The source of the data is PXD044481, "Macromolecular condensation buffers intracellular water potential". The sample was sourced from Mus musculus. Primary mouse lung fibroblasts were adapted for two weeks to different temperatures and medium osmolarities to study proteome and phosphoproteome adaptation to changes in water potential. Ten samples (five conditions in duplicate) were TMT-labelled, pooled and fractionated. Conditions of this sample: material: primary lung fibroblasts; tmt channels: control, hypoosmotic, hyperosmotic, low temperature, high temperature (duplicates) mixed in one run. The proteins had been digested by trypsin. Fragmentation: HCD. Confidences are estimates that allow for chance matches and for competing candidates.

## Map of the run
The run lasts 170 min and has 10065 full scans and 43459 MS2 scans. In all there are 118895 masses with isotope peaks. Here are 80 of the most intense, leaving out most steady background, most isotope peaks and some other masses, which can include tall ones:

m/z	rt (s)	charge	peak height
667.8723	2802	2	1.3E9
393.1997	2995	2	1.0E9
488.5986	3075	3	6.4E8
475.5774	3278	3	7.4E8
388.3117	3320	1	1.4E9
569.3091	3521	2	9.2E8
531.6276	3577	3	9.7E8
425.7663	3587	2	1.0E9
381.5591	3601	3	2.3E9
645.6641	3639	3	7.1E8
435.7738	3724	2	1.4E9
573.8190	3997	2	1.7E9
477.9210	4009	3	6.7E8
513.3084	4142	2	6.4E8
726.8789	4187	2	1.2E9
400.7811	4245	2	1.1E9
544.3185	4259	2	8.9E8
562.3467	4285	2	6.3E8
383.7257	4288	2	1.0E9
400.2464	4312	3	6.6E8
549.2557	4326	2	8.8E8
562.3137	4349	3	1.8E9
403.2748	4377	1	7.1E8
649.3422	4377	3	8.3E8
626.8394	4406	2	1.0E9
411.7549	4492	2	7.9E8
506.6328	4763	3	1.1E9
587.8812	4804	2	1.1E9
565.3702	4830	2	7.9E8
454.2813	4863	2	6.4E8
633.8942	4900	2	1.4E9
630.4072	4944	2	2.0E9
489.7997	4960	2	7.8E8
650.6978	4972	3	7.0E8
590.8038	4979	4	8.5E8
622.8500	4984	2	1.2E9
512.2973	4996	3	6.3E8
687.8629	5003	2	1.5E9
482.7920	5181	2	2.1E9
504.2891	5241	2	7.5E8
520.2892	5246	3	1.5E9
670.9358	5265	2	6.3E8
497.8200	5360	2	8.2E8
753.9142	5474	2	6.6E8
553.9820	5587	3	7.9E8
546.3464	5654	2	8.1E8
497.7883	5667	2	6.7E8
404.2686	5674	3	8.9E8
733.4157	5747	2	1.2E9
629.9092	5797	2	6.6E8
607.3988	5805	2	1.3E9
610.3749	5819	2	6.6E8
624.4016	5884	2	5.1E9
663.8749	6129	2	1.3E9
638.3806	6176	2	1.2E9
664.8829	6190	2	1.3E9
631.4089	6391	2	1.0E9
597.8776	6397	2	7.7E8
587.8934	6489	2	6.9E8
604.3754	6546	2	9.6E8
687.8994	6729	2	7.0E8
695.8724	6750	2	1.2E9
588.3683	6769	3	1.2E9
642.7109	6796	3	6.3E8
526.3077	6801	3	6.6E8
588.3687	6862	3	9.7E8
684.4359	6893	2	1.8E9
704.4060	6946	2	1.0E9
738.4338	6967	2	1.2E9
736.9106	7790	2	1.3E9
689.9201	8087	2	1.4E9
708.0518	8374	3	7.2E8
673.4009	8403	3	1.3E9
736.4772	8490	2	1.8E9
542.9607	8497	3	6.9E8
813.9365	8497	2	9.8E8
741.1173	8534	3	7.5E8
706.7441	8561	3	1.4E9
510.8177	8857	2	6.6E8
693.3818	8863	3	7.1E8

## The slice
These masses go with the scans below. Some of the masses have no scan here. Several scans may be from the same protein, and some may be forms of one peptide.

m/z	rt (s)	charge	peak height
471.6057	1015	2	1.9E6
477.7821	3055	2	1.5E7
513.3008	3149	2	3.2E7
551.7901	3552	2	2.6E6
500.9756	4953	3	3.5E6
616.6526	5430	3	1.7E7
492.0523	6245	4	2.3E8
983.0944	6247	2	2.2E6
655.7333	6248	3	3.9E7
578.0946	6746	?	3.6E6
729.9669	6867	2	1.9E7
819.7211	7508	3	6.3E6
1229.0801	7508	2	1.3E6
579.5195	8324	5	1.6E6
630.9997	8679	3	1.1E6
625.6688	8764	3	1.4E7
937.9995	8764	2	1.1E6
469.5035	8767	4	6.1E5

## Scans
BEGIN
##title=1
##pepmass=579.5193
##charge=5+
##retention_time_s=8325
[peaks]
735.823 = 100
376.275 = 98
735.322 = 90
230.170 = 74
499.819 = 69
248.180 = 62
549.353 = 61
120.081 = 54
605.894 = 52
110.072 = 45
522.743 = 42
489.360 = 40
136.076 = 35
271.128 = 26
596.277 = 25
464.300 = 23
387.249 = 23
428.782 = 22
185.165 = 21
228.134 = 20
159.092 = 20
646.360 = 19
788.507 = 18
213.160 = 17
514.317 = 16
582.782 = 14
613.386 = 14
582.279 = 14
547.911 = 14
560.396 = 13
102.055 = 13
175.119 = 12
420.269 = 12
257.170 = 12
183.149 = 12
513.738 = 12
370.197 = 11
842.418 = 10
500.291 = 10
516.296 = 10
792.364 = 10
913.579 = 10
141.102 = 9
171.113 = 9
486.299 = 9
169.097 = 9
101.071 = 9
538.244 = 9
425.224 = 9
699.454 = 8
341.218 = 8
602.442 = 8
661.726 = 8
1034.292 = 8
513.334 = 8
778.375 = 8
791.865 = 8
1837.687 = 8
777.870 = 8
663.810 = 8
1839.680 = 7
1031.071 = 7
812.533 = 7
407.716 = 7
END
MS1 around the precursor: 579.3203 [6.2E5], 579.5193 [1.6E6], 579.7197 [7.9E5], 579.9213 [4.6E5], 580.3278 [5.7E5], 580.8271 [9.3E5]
First choice: (tmt)-TGSETHSDFYDIVLVAAPLNRK(tmt) isolated at M+2
Conf.: 0.99
Source protein: Prenylcysteine oxidase 1 (Pcyox1, Q9CQF9)
Peak annotations: 376.28 y1; 428.78 y5 2+; 464.30 y6 2+; 499.82 y7 2+; 549.35 y8 2+; 605.89 y9 2+; 842.42 b6; 522.74 b8 2+; 596.28 b9 2+; 735.32 b11 2+; 791.87 b12 2+; 420.27 y5-NH3 2+; 513.74 b8-H2O 2+; 141.10 int(AP-CO); 169.10 int(AP); 171.11 int(VA); 185.17 int(IV-CO); 213.16 int(IV); 228.13 int(LN); 102.06 imm. E; 110.07 imm. H; 120.08 imm. F; 136.08 imm. Y; 230.17 tag ion; 735.82 b11 2+ 13C; 792.36 b12 2+ 13C

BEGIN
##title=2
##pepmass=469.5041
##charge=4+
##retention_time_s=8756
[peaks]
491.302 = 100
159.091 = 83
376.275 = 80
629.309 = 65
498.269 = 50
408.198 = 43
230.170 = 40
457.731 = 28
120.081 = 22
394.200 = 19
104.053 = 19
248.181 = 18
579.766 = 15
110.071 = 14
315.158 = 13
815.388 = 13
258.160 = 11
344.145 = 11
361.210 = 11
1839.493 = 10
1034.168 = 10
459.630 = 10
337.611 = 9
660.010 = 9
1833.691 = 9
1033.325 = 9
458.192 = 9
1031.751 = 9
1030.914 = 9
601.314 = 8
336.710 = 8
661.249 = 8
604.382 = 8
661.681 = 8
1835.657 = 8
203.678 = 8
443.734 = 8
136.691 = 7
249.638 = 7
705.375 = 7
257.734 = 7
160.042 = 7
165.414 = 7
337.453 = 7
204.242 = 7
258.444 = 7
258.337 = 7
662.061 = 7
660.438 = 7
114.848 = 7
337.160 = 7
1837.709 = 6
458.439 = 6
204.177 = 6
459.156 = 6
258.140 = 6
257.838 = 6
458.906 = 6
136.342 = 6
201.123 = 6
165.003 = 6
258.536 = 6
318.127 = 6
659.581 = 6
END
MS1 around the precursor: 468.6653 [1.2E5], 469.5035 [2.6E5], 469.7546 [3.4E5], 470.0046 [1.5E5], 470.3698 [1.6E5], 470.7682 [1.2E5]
First choice: (tmt)-MHMWVEDLLDK(tmt)
Conf.: 0.99
Source protein: Prenylcysteine oxidase 1 (Pcyox1, Q9CQF9)
Peak annotations: 376.28 y1; 491.30 y2; 604.38 y3; 361.21 b1; 498.27 b2; 249.64 b2 2+; 629.31 b3; 315.16 b3 2+; 815.39 b4; 408.20 b4 2+; 457.73 b5 2+; 579.77 b7 2+; 601.31 a3; 318.13 int(MW); 344.15 int(VED); 104.05 imm. M; 110.07 imm. H; 159.09 imm. W; 230.17 tag ion

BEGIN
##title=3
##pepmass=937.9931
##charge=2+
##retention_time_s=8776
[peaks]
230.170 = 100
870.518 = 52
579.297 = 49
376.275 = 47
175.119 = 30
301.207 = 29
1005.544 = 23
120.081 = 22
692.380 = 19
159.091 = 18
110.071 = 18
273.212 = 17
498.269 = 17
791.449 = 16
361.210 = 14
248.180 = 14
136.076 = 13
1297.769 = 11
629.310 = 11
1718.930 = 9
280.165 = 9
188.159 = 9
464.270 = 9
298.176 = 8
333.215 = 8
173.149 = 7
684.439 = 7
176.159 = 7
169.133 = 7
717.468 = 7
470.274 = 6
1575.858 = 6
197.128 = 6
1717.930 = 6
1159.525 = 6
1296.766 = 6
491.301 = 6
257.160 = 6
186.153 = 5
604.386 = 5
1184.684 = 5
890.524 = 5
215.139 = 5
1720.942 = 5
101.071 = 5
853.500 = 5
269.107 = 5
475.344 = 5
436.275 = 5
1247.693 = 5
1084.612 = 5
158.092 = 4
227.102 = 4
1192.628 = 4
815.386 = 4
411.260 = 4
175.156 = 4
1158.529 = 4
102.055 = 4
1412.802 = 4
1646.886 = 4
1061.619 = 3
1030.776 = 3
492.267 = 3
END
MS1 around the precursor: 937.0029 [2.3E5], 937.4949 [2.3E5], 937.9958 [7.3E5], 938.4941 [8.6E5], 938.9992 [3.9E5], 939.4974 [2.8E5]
Same neutral mass as scan 2, in a different charge state and at about the same time. Recurring here: that scan's b1, b2, b3, b4, y1, y2 and y3.
First choice: (tmt)-MHMWVEDLLDK(tmt)
Conf.: 0.90
Source protein: Prenylcysteine oxidase 1 (Pcyox1, Q9CQF9)
Peak annotations: 376.28 y1; 491.30 y2; 604.39 y3; 717.47 y4; 361.21 b1; 498.27 b2; 629.31 b3; 815.39 b4; 1158.53 b7; 333.22 a1; 470.27 a2; 102.06 imm. E; 110.07 imm. H; 159.09 imm. W; 230.17 tag ion
Likely interfering peptide: (tmt)-AYDLVVDWPVTLVR (2+), giving 175.12 y1; 464.27 b2; 579.30 b3; 684.44 y6; 692.38 b4; 791.45 b5; 870.52 y7; 1005.54 b7; 1084.61 y9; 1296.77 y11

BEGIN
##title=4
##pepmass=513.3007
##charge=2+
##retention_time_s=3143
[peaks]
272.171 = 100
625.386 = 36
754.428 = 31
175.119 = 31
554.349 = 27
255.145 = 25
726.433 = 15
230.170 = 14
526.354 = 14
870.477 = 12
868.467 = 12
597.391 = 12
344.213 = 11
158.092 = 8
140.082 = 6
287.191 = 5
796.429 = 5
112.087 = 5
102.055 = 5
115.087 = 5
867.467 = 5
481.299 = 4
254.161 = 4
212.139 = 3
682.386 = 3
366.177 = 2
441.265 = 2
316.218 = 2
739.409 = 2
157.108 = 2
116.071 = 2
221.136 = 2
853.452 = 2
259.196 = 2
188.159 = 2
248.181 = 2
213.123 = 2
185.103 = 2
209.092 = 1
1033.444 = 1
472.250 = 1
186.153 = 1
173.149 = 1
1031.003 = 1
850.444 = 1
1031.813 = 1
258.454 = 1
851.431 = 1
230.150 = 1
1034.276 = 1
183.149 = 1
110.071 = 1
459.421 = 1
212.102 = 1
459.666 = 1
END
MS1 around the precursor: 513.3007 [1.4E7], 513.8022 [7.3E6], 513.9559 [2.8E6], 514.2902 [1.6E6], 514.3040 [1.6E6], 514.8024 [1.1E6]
First choice: (tmt)-GGPLAEPR
Conf.: 0.99
Source protein: Cleavage stimulation factor subunit 2 (Cstf2, Q8BIQ5)
Peak annotations: 175.12 y1; 272.17 y2; 472.25 y4; 682.39 y6; 739.41 y7; 287.19 b1; 344.21 b2; 441.27 b3; 554.35 b4; 625.39 b5; 754.43 b6; 157.11 y1-H2O; 158.09 y1-NH3; 254.16 y2-H2O; 255.15 y2-NH3; 259.20 a1; 316.22 a2; 526.35 a4; 597.39 a5; 726.43 a6; 102.06 imm. E; 112.09 imm. R-NH3; 230.17 tag ion

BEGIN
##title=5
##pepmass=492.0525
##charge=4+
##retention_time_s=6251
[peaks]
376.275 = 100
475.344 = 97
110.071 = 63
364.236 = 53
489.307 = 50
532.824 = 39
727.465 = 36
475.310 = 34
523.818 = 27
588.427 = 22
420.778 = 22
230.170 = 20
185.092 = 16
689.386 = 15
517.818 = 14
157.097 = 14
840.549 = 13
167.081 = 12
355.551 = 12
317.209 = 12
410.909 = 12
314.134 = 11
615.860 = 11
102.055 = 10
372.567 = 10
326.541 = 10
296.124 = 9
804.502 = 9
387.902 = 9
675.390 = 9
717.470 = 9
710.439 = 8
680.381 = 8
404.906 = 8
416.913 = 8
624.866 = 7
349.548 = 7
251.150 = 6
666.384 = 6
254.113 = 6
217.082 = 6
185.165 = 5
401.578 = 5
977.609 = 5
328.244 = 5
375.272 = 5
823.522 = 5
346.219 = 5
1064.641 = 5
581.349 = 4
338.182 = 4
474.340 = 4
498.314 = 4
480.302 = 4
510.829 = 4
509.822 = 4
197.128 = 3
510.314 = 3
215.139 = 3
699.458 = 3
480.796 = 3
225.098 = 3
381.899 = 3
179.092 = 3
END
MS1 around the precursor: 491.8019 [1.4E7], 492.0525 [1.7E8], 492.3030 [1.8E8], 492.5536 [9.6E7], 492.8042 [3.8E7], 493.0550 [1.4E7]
First choice: (tmt)-RLIDLHSPSEIVK(tmt)
Conf.: 0.99
Source protein: Small ribosomal subunit protein uS10 (Rps20, P60867)
Peak annotations: 376.28 y1; 475.34 y2; 588.43 y3; 717.47 y4; 804.50 y5; 727.47 b4; 364.24 b4 2+; 840.55 b5; 420.78 b5 2+; 977.61 b6; 489.31 b6 2+; 326.54 b6 3+; 1064.64 b7; 532.82 b7 2+; 355.55 b7 3+; 581.35 b8 2+; 387.90 b8 3+; 624.87 b9 2+; 416.91 b9 3+; 689.39 b10 2+; 699.46 y4-H2O; 710.44 b4-NH3; 823.52 b5-NH3; 480.30 b6-H2O 2+; 480.80 b6-NH3 2+; 523.82 b7-H2O 2+; 615.86 b9-H2O 2+; 680.38 b10-H2O 2+; 157.10 int(SP-CO); 167.08 int(SP-H2O); 185.09 int(SP); 217.08 int(SE); 225.10 int(HS); 251.15 int(LH); 296.12 int(PSE-H2O); 314.13 int(PSE); 338.18 int(LHS); 102.06 imm. E; 110.07 imm. H; 230.17 tag ion

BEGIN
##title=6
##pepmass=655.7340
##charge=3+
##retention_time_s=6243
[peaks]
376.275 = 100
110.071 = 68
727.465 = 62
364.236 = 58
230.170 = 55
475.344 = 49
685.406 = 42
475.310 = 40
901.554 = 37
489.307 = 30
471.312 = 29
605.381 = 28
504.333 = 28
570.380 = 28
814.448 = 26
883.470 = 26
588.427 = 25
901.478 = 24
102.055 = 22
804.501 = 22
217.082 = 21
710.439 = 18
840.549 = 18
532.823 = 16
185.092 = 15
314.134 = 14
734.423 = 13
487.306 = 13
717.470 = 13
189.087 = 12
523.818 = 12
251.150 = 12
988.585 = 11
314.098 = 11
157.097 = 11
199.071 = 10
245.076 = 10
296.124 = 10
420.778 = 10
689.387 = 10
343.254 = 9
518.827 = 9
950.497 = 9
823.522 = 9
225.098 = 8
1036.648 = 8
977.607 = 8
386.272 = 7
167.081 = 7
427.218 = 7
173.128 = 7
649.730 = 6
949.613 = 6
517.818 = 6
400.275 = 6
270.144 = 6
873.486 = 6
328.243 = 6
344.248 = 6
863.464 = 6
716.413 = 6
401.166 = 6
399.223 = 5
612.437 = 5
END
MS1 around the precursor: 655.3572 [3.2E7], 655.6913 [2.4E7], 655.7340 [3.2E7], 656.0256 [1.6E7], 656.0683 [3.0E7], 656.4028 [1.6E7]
The same neutral mass as scan 5, in a different charge state and at about the same time. The peaks in common include scan 5's b6 2+, b7 2+, b10 2+, y1, y2, y3, y4 and y5.
First choice: (tmt)-RLIDLHSPSEIVK(tmt)
Conf.: 0.99
Source protein: Small ribosomal subunit protein uS10 (Rps20, P60867)
Peak annotations: 376.28 y1; 475.34 y2; 588.43 y3; 717.47 y4; 804.50 y5; 901.55 y6; 988.59 y7; 386.27 b1; 612.44 b3; 727.47 b4; 364.24 b4 2+; 840.55 b5; 420.78 b5 2+; 977.61 b6; 489.31 b6 2+; 532.82 b7 2+; 689.39 b10 2+; 710.44 b4-NH3; 823.52 b5-NH3; 523.82 b7-H2O 2+; 949.61 a6; 649.73 prec-H2O 3+; 157.10 int(SP-CO); 167.08 int(SP-H2O); 185.09 int(SP); 189.09 int(SE-CO); 199.07 int(SE-H2O); 217.08 int(SE); 225.10 int(HS); 251.15 int(LH); 296.12 int(PSE-H2O); 314.13 int(PSE); 401.17 int(SPSE); 427.22 int(PSEI); 102.06 imm. E; 110.07 imm. H; 230.17 tag ion
Likely interfering peptide: (tmt)-LGAVDESLSEETQK(tmt) (3+), giving 400.28 b2; 471.31 b3; 504.33 y2; 570.38 b4; 605.38 y3; 685.41 b5; 734.42 y4; 814.45 b6; 863.46 y5; 901.48 b7; 950.50 y6

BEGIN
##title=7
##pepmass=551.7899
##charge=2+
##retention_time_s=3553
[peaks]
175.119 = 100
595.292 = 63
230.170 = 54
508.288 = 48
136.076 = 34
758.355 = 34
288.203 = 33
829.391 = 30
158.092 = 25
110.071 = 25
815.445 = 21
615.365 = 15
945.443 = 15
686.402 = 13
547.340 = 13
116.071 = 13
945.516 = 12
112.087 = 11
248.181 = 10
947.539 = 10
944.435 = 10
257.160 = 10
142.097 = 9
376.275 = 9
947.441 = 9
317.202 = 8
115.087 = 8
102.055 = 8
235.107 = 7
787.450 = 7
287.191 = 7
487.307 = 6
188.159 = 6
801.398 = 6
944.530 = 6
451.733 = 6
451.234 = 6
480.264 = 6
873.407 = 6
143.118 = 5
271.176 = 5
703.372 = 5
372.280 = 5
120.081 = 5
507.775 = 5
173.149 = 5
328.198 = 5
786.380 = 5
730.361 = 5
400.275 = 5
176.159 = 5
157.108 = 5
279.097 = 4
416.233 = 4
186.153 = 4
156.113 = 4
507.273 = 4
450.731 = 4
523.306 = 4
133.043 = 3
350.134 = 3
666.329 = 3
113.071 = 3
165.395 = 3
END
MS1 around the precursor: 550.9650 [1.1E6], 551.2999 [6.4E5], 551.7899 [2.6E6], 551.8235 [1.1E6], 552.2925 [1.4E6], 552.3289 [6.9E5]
First choice: (tmt)-SYDYAVR
Conf.: 0.98
Source protein: Prenylcysteine oxidase 1 (Pcyox1, Q9CQF9)
Peak annotations: 175.12 y1; 508.29 y4; 786.38 y6; 317.20 b1; 480.26 b2; 595.29 b3; 758.36 b4; 829.39 b5; 157.11 y1-H2O; 158.09 y1-NH3; 257.16 y2-NH3; 328.20 y3-NH3; 730.36 a4; 801.40 a5; 235.11 int(YA); 279.10 int(YD); 350.13 int(DYA); 112.09 imm. R-NH3; 136.08 imm. Y; 230.17 tag ion

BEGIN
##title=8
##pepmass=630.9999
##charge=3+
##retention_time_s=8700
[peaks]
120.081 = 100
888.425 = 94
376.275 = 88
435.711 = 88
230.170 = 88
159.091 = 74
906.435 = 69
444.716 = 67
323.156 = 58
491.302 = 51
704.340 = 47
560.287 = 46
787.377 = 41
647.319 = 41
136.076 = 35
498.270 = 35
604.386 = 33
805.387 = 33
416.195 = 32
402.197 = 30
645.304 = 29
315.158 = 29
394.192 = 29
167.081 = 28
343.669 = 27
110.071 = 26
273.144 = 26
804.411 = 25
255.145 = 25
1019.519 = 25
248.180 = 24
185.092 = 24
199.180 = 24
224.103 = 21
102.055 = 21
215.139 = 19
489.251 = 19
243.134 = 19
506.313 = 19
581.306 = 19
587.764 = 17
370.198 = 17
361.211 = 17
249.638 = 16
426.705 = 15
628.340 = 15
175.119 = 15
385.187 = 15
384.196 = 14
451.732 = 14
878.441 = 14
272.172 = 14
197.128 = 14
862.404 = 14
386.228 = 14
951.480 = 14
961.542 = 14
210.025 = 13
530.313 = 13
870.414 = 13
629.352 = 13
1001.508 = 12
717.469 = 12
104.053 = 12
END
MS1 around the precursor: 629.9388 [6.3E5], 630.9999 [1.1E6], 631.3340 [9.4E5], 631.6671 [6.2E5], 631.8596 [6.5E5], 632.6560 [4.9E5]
Against scan 2, this peptide measures about 15.99 Da heavier. The peaks in common include that scan's b1, b2, b2 2+, y1, y2 and y3. Moved by the same mass, divided by the ion's charge: scan 2's b3 to 645.30, b3 2+ to 323.16, b4 2+ to 416.20, b7 2+ to 587.76.
First choice: (tmt)-MHM(ox)WVEDLLDK(tmt)
Conf.: 0.99
Source protein: Prenylcysteine oxidase 1 (Pcyox1, Q9CQF9)
Peak annotations: 376.28 y1; 491.30 y2; 604.39 y3; 717.47 y4; 961.54 y6; 361.21 b1; 498.27 b2; 249.64 b2 2+; 645.30 b3; 323.16 b3 2+; 416.20 b4 2+; 587.76 b7 2+; 581.31 b3-CH4SO; 102.06 imm. E; 104.05 imm. M; 110.07 imm. H; 159.09 imm. W; 230.17 tag ion

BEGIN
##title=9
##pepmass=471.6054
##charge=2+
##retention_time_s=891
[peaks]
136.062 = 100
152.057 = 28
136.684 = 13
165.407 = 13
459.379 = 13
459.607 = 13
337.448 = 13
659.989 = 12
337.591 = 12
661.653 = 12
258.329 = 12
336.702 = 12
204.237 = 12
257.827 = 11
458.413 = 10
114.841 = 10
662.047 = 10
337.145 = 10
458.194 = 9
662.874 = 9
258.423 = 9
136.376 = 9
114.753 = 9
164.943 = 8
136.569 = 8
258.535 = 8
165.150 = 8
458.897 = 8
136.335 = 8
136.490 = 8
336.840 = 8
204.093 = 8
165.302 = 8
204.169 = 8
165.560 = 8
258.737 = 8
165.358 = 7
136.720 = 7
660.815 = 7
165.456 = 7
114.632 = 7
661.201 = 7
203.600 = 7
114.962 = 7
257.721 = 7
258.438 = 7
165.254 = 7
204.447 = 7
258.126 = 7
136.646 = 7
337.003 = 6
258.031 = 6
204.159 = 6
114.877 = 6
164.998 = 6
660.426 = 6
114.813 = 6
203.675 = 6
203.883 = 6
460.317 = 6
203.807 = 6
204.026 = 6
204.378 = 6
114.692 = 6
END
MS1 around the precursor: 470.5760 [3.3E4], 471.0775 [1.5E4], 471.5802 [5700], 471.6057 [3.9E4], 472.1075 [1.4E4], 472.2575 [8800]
First choice: unknown

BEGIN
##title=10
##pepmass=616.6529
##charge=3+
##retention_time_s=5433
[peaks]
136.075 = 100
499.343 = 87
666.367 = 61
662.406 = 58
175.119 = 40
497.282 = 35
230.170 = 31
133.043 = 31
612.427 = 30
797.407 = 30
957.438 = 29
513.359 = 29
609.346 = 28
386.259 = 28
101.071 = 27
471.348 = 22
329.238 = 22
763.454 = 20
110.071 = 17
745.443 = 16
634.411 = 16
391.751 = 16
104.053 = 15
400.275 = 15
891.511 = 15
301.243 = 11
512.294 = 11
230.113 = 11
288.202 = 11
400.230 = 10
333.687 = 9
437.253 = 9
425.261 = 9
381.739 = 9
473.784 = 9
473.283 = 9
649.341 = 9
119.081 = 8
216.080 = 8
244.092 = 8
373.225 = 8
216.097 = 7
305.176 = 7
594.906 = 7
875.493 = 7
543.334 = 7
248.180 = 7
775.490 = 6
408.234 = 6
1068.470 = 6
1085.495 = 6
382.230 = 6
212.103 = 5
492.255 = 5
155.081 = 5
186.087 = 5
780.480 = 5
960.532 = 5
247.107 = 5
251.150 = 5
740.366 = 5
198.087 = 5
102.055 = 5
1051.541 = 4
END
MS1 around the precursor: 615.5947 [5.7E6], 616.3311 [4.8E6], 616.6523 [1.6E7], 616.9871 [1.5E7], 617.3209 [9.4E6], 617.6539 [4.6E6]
First choice: (tmt)-VGLYTQC(cam)MGPSHLR
Conf.: 0.99
Source protein: Slit homolog 2 protein (Slit2, Q9R1B9)
Peak annotations: 175.12 y1; 288.20 y2; 425.26 y3; 512.29 y4; 609.35 y5; 305.18 y5 2+; 666.37 y6; 333.69 y6 2+; 797.41 y7; 957.44 y8; 1085.50 y9; 329.24 b1; 386.26 b2; 499.34 b3; 662.41 b4; 763.45 b5; 891.51 b6; 1051.54 b7; 408.23 y3-NH3; 649.34 y6-NH3; 1068.47 y9-NH3; 745.44 b5-H2O; 301.24 a1; 471.35 a3; 634.41 a4; 155.08 int(GP); 212.10 int(TQ-H2O); 230.11 int(TQ); 251.15 int(HL); 101.07 imm. Q; 104.05 imm. M; 110.07 imm. H; 133.04 imm. C(cam); 136.08 imm. Y; 230.17 tag ion
Likely interfering peptide: (tmt)-VALVYGQM(ox)NEPPGAR (3+), giving 400.23 y4; 400.28 b2; 497.28 y5; 513.36 b3; 612.43 b4; 740.37 y7; 775.49 b5

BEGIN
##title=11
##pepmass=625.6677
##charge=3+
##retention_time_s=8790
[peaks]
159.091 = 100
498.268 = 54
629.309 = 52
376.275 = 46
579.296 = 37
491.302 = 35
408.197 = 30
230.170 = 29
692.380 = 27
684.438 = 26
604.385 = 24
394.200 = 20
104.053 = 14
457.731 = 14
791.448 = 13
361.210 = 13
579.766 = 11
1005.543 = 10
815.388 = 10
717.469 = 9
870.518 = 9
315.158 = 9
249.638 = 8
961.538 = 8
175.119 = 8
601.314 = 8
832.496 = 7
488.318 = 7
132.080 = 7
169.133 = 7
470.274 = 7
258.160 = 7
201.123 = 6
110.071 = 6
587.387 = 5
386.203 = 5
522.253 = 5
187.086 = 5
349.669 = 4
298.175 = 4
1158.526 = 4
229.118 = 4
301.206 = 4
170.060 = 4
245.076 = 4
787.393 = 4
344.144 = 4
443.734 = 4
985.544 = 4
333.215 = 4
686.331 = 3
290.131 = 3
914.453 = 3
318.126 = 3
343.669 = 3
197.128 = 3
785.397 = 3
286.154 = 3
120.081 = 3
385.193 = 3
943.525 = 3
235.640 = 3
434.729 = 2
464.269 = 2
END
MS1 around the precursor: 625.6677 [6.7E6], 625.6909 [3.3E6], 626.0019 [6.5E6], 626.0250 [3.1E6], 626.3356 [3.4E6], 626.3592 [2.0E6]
Same neutral mass as scan 2, in a different charge state. Recurring here: that scan's b3 2+, b4, b4 2+, b5 2+, b7 2+, y1, y2 and y3.
First choice: (tmt)-MHMWVEDLLDK(tmt)
Conf.: 0.99
Source protein: Prenylcysteine oxidase 1 (Pcyox1, Q9CQF9)
Peak annotations: 376.28 y1; 491.30 y2; 604.39 y3; 717.47 y4; 832.50 y5; 961.54 y6; 361.21 b1; 498.27 b2; 249.64 b2 2+; 629.31 b3; 315.16 b3 2+; 815.39 b4; 408.20 b4 2+; 914.45 b5; 457.73 b5 2+; 522.25 b6 2+; 1158.53 b7; 579.77 b7 2+; 943.53 y6-H2O; 333.22 a1; 470.27 a2; 601.31 a3; 787.39 a4; 201.12 int(VE-CO); 229.12 int(VE); 245.08 int(ED); 258.16 int(WV-CO); 286.15 int(WV); 290.13 int(MW-CO); 318.13 int(MW); 344.14 int(VED); 104.05 imm. M; 110.07 imm. H; 159.09 imm. W; 230.17 tag ion
Likely interfering peptide: (tmt)-AYDLVVDWPVTLVR (3+), giving 175.12 y1; 464.27 b2; 488.32 y4; 579.30 b3; 587.39 y5; 684.44 y6; 692.38 b4; 791.45 b5; 870.52 y7; 985.54 y8; 1005.54 b7

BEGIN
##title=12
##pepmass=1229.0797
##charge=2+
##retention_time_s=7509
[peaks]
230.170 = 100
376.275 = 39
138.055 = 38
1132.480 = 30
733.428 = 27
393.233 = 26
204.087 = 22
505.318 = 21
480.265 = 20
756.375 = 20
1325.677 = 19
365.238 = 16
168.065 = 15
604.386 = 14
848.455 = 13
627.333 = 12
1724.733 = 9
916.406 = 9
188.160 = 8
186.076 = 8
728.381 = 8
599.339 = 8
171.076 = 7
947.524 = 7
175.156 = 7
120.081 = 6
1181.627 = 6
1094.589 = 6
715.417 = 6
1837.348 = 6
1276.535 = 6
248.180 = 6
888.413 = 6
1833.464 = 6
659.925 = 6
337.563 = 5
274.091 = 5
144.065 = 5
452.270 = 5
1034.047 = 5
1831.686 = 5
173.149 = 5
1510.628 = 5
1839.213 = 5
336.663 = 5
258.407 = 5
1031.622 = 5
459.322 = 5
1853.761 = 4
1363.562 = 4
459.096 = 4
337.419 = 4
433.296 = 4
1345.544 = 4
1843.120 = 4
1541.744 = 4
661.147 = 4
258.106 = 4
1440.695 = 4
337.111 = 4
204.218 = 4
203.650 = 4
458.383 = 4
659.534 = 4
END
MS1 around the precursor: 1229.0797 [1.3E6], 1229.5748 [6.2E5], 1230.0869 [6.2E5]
First choice: (tmt)-YSFEC(cam)TDGSSFVDEVEK(tmt)
Conf.: 0.99
Source protein: Slit homolog 2 protein (Slit2, Q9R1B9)
Peak annotations: 376.28 y1; 505.32 y2; 604.39 y3; 733.43 y4; 848.46 y5; 947.52 y6; 1094.59 y7; 1181.63 y8; 1325.68 y10; 1440.70 y11; 1541.74 y12; 393.23 b1; 480.27 b2; 627.33 b3; 756.38 b4; 916.41 b5; 1132.48 b7; 1276.54 b9; 1363.56 b10; 1510.63 b11; 1724.73 b13; 1853.76 b14; 715.42 y4-H2O; 1345.54 b10-H2O; 365.24 a1; 452.27 a2; 599.34 a3; 728.38 a4; 888.41 a5; 120.08 imm. F; 230.17 tag ion

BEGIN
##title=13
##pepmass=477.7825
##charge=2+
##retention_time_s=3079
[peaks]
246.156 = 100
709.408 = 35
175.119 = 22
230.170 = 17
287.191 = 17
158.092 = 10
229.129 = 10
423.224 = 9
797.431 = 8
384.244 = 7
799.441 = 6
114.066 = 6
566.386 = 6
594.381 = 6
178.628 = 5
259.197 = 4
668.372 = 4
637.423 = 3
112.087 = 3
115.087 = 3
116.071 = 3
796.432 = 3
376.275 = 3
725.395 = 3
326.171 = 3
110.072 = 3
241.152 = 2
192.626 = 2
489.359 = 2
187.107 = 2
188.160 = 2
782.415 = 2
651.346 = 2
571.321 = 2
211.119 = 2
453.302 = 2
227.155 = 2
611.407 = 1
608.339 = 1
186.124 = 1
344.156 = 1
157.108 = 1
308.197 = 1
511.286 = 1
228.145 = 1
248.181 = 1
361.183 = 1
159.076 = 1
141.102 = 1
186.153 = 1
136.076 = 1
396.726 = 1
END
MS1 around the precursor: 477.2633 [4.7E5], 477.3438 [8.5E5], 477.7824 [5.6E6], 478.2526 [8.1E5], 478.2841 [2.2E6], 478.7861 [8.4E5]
First choice: (tmt)-GPPLDAR
Conf.: 0.98
Source protein: Cleavage stimulation factor subunit 2 (Cstf2, Q8BIQ5)
Peak annotations: 175.12 y1; 246.16 y2; 361.18 y3; 571.32 y5; 668.37 y6; 287.19 b1; 384.24 b2; 594.38 b4; 709.41 b5; 157.11 y1-H2O; 158.09 y1-NH3; 228.15 y2-H2O; 229.13 y2-NH3; 344.16 y3-NH3; 651.35 y6-NH3; 259.20 a1; 453.30 a3; 566.39 a4; 308.20 int(PPL); 326.17 int(PLD); 423.22 int(PPLD); 112.09 imm. R-NH3; 230.17 tag ion

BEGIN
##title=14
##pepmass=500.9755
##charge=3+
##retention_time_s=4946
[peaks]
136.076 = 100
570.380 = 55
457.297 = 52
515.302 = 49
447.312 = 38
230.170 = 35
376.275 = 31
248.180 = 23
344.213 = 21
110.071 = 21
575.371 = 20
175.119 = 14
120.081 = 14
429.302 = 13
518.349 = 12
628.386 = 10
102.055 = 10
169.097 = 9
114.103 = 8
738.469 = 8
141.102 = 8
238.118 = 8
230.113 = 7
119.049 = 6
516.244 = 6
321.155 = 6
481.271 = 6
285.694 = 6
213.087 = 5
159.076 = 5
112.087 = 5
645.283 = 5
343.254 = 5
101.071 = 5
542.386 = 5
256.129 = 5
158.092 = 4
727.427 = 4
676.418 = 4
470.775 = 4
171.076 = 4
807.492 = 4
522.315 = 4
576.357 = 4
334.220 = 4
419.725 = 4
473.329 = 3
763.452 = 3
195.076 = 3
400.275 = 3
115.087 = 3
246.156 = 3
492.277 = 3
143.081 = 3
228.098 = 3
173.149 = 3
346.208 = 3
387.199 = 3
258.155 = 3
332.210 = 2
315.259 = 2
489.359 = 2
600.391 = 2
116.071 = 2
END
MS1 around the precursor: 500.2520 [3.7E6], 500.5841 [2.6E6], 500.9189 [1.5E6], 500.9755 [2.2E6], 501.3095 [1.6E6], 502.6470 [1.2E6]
First choice: none found

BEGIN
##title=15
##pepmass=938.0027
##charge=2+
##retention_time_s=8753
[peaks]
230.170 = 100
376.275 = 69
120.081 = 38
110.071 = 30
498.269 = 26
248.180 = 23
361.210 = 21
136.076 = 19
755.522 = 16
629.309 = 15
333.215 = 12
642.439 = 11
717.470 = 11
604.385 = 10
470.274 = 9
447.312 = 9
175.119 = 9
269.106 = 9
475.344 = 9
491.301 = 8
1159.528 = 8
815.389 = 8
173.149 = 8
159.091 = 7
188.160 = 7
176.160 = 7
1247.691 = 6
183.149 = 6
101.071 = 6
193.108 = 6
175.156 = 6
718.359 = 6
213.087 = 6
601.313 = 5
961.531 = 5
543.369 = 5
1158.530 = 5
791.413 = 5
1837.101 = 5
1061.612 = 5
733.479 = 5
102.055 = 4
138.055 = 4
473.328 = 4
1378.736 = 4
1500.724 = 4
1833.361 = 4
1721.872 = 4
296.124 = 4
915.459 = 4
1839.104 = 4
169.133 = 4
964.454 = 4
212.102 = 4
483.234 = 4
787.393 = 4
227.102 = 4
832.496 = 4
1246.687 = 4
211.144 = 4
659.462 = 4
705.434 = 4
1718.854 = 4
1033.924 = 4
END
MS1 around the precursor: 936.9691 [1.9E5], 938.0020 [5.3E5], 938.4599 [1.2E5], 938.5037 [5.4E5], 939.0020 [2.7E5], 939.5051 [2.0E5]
The same neutral mass as scan 2, in a different charge state and at about the same time. The peaks in common include scan 2's b1, b2, b3, b4, y1, y2 and y3.
First choice: (tmt)-MHMWVEDLLDK(tmt)
Conf.: 0.99
Source protein: Prenylcysteine oxidase 1 (Pcyox1, Q9CQF9)
Peak annotations: 376.28 y1; 491.30 y2; 604.39 y3; 717.47 y4; 832.50 y5; 961.53 y6; 1246.69 y8; 361.21 b1; 498.27 b2; 629.31 b3; 815.39 b4; 1158.53 b7; 333.22 a1; 470.27 a2; 601.31 a3; 787.39 a4; 102.06 imm. E; 110.07 imm. H; 159.09 imm. W; 230.17 tag ion

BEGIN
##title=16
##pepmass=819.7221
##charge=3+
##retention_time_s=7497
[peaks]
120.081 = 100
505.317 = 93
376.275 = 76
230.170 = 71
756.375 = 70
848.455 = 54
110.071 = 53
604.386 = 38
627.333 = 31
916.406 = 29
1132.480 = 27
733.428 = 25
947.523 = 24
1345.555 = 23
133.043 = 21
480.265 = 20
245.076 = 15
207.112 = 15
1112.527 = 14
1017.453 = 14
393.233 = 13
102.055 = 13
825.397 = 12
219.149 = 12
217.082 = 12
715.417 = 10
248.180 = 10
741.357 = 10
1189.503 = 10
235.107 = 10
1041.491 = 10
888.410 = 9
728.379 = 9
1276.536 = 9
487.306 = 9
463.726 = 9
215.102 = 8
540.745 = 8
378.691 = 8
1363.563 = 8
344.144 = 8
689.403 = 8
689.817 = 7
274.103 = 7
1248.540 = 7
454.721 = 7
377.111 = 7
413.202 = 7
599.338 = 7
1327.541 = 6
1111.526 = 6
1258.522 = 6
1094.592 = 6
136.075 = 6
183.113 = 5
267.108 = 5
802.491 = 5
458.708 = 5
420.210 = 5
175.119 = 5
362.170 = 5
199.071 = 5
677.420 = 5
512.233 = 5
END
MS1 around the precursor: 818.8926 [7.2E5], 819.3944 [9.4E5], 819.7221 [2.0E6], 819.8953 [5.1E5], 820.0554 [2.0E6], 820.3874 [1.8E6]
Same neutral mass as scan 12, at another charge and at about the same time. Shared peaks include that scan's b10, y1, y2, y3, y4, y5, y6 and y7.
First choice: (tmt)-YSFEC(cam)TDGSSFVDEVEK(tmt)
Conf.: 0.99
Source protein: Slit homolog 2 protein (Slit2, Q9R1B9)
Peak annotations: 376.28 y1; 505.32 y2; 604.39 y3; 733.43 y4; 848.46 y5; 947.52 y6; 1094.59 y7; 393.23 b1; 480.27 b2; 627.33 b3; 756.38 b4; 916.41 b5; 1017.45 b6; 1132.48 b7; 1189.50 b8; 1276.54 b9; 1363.56 b10; 487.31 y2-H2O; 715.42 y4-H2O; 1258.52 b9-H2O; 1345.56 b10-H2O; 599.34 a3; 728.38 a4; 888.41 a5; 1248.54 a9; 199.07 int(TD-H2O); 207.11 int(SF-CO); 215.10 int(VD); 217.08 int(TD); 235.11 int(SF); 245.08 int(DE); 274.10 int(TDG); 344.14 int(VDE); 362.17 int(FVD); 377.11 int(C(cam)TD); 102.06 imm. E; 120.08 imm. F; 133.04 imm. C(cam); 136.08 imm. Y; 230.17 tag ion

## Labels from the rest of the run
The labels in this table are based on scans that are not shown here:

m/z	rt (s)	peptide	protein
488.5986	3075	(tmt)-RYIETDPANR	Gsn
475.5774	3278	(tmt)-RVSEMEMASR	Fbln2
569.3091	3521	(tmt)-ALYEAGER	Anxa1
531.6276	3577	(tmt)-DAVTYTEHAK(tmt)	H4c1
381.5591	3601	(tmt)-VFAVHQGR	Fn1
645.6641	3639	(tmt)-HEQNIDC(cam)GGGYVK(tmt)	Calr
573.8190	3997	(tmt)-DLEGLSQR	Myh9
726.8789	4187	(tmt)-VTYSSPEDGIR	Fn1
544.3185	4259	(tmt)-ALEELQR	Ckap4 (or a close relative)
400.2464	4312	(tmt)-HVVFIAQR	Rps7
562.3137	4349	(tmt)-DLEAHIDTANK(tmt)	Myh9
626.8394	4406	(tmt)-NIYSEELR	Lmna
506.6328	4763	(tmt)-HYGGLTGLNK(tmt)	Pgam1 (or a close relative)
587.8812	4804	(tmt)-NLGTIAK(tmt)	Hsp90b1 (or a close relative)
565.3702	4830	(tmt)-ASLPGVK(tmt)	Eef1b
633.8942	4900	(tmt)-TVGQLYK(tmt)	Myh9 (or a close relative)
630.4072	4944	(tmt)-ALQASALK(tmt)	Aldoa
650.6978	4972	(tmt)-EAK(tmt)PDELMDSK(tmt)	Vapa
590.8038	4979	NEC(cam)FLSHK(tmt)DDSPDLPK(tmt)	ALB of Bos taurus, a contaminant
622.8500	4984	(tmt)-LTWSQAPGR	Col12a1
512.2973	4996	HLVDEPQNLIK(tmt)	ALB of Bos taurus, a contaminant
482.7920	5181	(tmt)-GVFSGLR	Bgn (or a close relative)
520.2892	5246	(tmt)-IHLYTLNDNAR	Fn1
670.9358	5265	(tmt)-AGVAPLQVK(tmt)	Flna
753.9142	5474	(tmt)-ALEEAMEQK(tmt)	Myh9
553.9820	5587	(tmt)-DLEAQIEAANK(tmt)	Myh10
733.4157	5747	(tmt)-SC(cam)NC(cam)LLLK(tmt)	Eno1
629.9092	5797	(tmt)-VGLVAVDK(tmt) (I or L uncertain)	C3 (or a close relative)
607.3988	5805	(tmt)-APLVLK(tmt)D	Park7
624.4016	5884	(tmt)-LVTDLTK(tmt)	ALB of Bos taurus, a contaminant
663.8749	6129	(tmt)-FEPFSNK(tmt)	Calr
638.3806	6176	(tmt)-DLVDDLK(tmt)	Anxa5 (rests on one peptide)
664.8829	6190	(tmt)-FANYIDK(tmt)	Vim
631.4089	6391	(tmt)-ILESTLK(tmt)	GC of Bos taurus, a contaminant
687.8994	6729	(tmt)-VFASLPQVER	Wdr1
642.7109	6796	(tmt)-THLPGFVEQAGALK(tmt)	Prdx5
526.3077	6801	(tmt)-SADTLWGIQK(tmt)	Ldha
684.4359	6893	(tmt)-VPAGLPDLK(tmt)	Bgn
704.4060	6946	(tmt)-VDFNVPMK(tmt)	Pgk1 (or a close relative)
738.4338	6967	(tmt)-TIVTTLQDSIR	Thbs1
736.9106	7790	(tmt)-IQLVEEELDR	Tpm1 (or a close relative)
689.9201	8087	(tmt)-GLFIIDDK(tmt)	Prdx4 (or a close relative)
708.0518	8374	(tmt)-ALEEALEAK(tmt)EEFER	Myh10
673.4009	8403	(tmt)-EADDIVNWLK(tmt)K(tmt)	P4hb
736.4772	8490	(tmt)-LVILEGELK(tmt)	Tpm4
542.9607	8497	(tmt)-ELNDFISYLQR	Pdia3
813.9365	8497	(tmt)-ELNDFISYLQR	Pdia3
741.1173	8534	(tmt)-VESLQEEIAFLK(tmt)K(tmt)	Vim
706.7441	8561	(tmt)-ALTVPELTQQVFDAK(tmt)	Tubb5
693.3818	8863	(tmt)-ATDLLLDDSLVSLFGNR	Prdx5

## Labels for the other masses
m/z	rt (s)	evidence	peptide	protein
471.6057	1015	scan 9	unknown	-
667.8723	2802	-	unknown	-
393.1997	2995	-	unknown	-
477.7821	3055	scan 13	(tmt)-GPPLDAR	Cstf2
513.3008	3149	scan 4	(tmt)-GGPLAEPR	Cstf2
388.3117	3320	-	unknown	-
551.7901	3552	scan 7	(tmt)-SYDYAVR	Pcyox1
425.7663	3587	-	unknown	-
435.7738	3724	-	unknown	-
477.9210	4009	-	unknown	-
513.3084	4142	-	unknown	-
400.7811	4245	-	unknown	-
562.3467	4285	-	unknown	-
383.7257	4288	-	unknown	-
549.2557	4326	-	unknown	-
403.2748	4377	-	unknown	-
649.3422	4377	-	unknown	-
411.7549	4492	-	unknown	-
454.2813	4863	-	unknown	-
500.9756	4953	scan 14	unknown	-
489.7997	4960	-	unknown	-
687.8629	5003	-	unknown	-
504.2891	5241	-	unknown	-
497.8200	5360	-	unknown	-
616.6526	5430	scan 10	(tmt)-VGLYTQC(cam)MGPSHLR	Slit2
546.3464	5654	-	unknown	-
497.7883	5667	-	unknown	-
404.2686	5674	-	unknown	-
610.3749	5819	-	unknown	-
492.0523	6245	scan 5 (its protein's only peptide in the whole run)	(tmt)-RLIDLHSPSEIVK(tmt)	Rps20 (rests on one peptide)
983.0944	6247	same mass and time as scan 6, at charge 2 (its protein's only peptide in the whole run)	(tmt)-RLIDLHSPSEIVK(tmt)	Rps20 (rests on one peptide)
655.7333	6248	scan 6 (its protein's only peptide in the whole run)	(tmt)-RLIDLHSPSEIVK(tmt)	Rps20 (rests on one peptide)
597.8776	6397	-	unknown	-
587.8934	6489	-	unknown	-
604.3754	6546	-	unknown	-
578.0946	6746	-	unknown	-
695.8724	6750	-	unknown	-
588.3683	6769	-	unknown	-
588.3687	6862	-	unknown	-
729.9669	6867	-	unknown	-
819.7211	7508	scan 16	(tmt)-YSFEC(cam)TDGSSFVDEVEK(tmt)	Slit2
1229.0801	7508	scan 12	(tmt)-YSFEC(cam)TDGSSFVDEVEK(tmt)	Slit2
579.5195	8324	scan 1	(tmt)-TGSETHSDFYDIVLVAAPLNRK(tmt) isolated at M+2	Pcyox1
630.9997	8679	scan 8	(tmt)-MHM(ox)WVEDLLDK(tmt)	Pcyox1
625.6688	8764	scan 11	(tmt)-MHMWVEDLLDK(tmt)	Pcyox1
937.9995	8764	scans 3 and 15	(tmt)-MHMWVEDLLDK(tmt)	Pcyox1
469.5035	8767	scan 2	(tmt)-MHMWVEDLLDK(tmt)	Pcyox1
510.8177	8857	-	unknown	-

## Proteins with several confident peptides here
- Scans 1, 2, 3, 7, 8, 11 and 15: 3 peptides of Prenylcysteine oxidase 1 (Pcyox1, Q9CQF9). These scans cover residues 152-162, 299-320 and 424-430 of its 505 residues.
- Scans 4 and 13: 2 peptides of Cleavage stimulation factor subunit 2 (Cstf2, Q8BIQ5). These scans cover residues 377-384 and 399-405 of its 580 residues.
- Scans 10, 12 and 16: 2 peptides of Slit homolog 2 protein (Slit2, Q9R1B9). These scans cover residues 230-243 and 1494-1510 of its 1521 residues.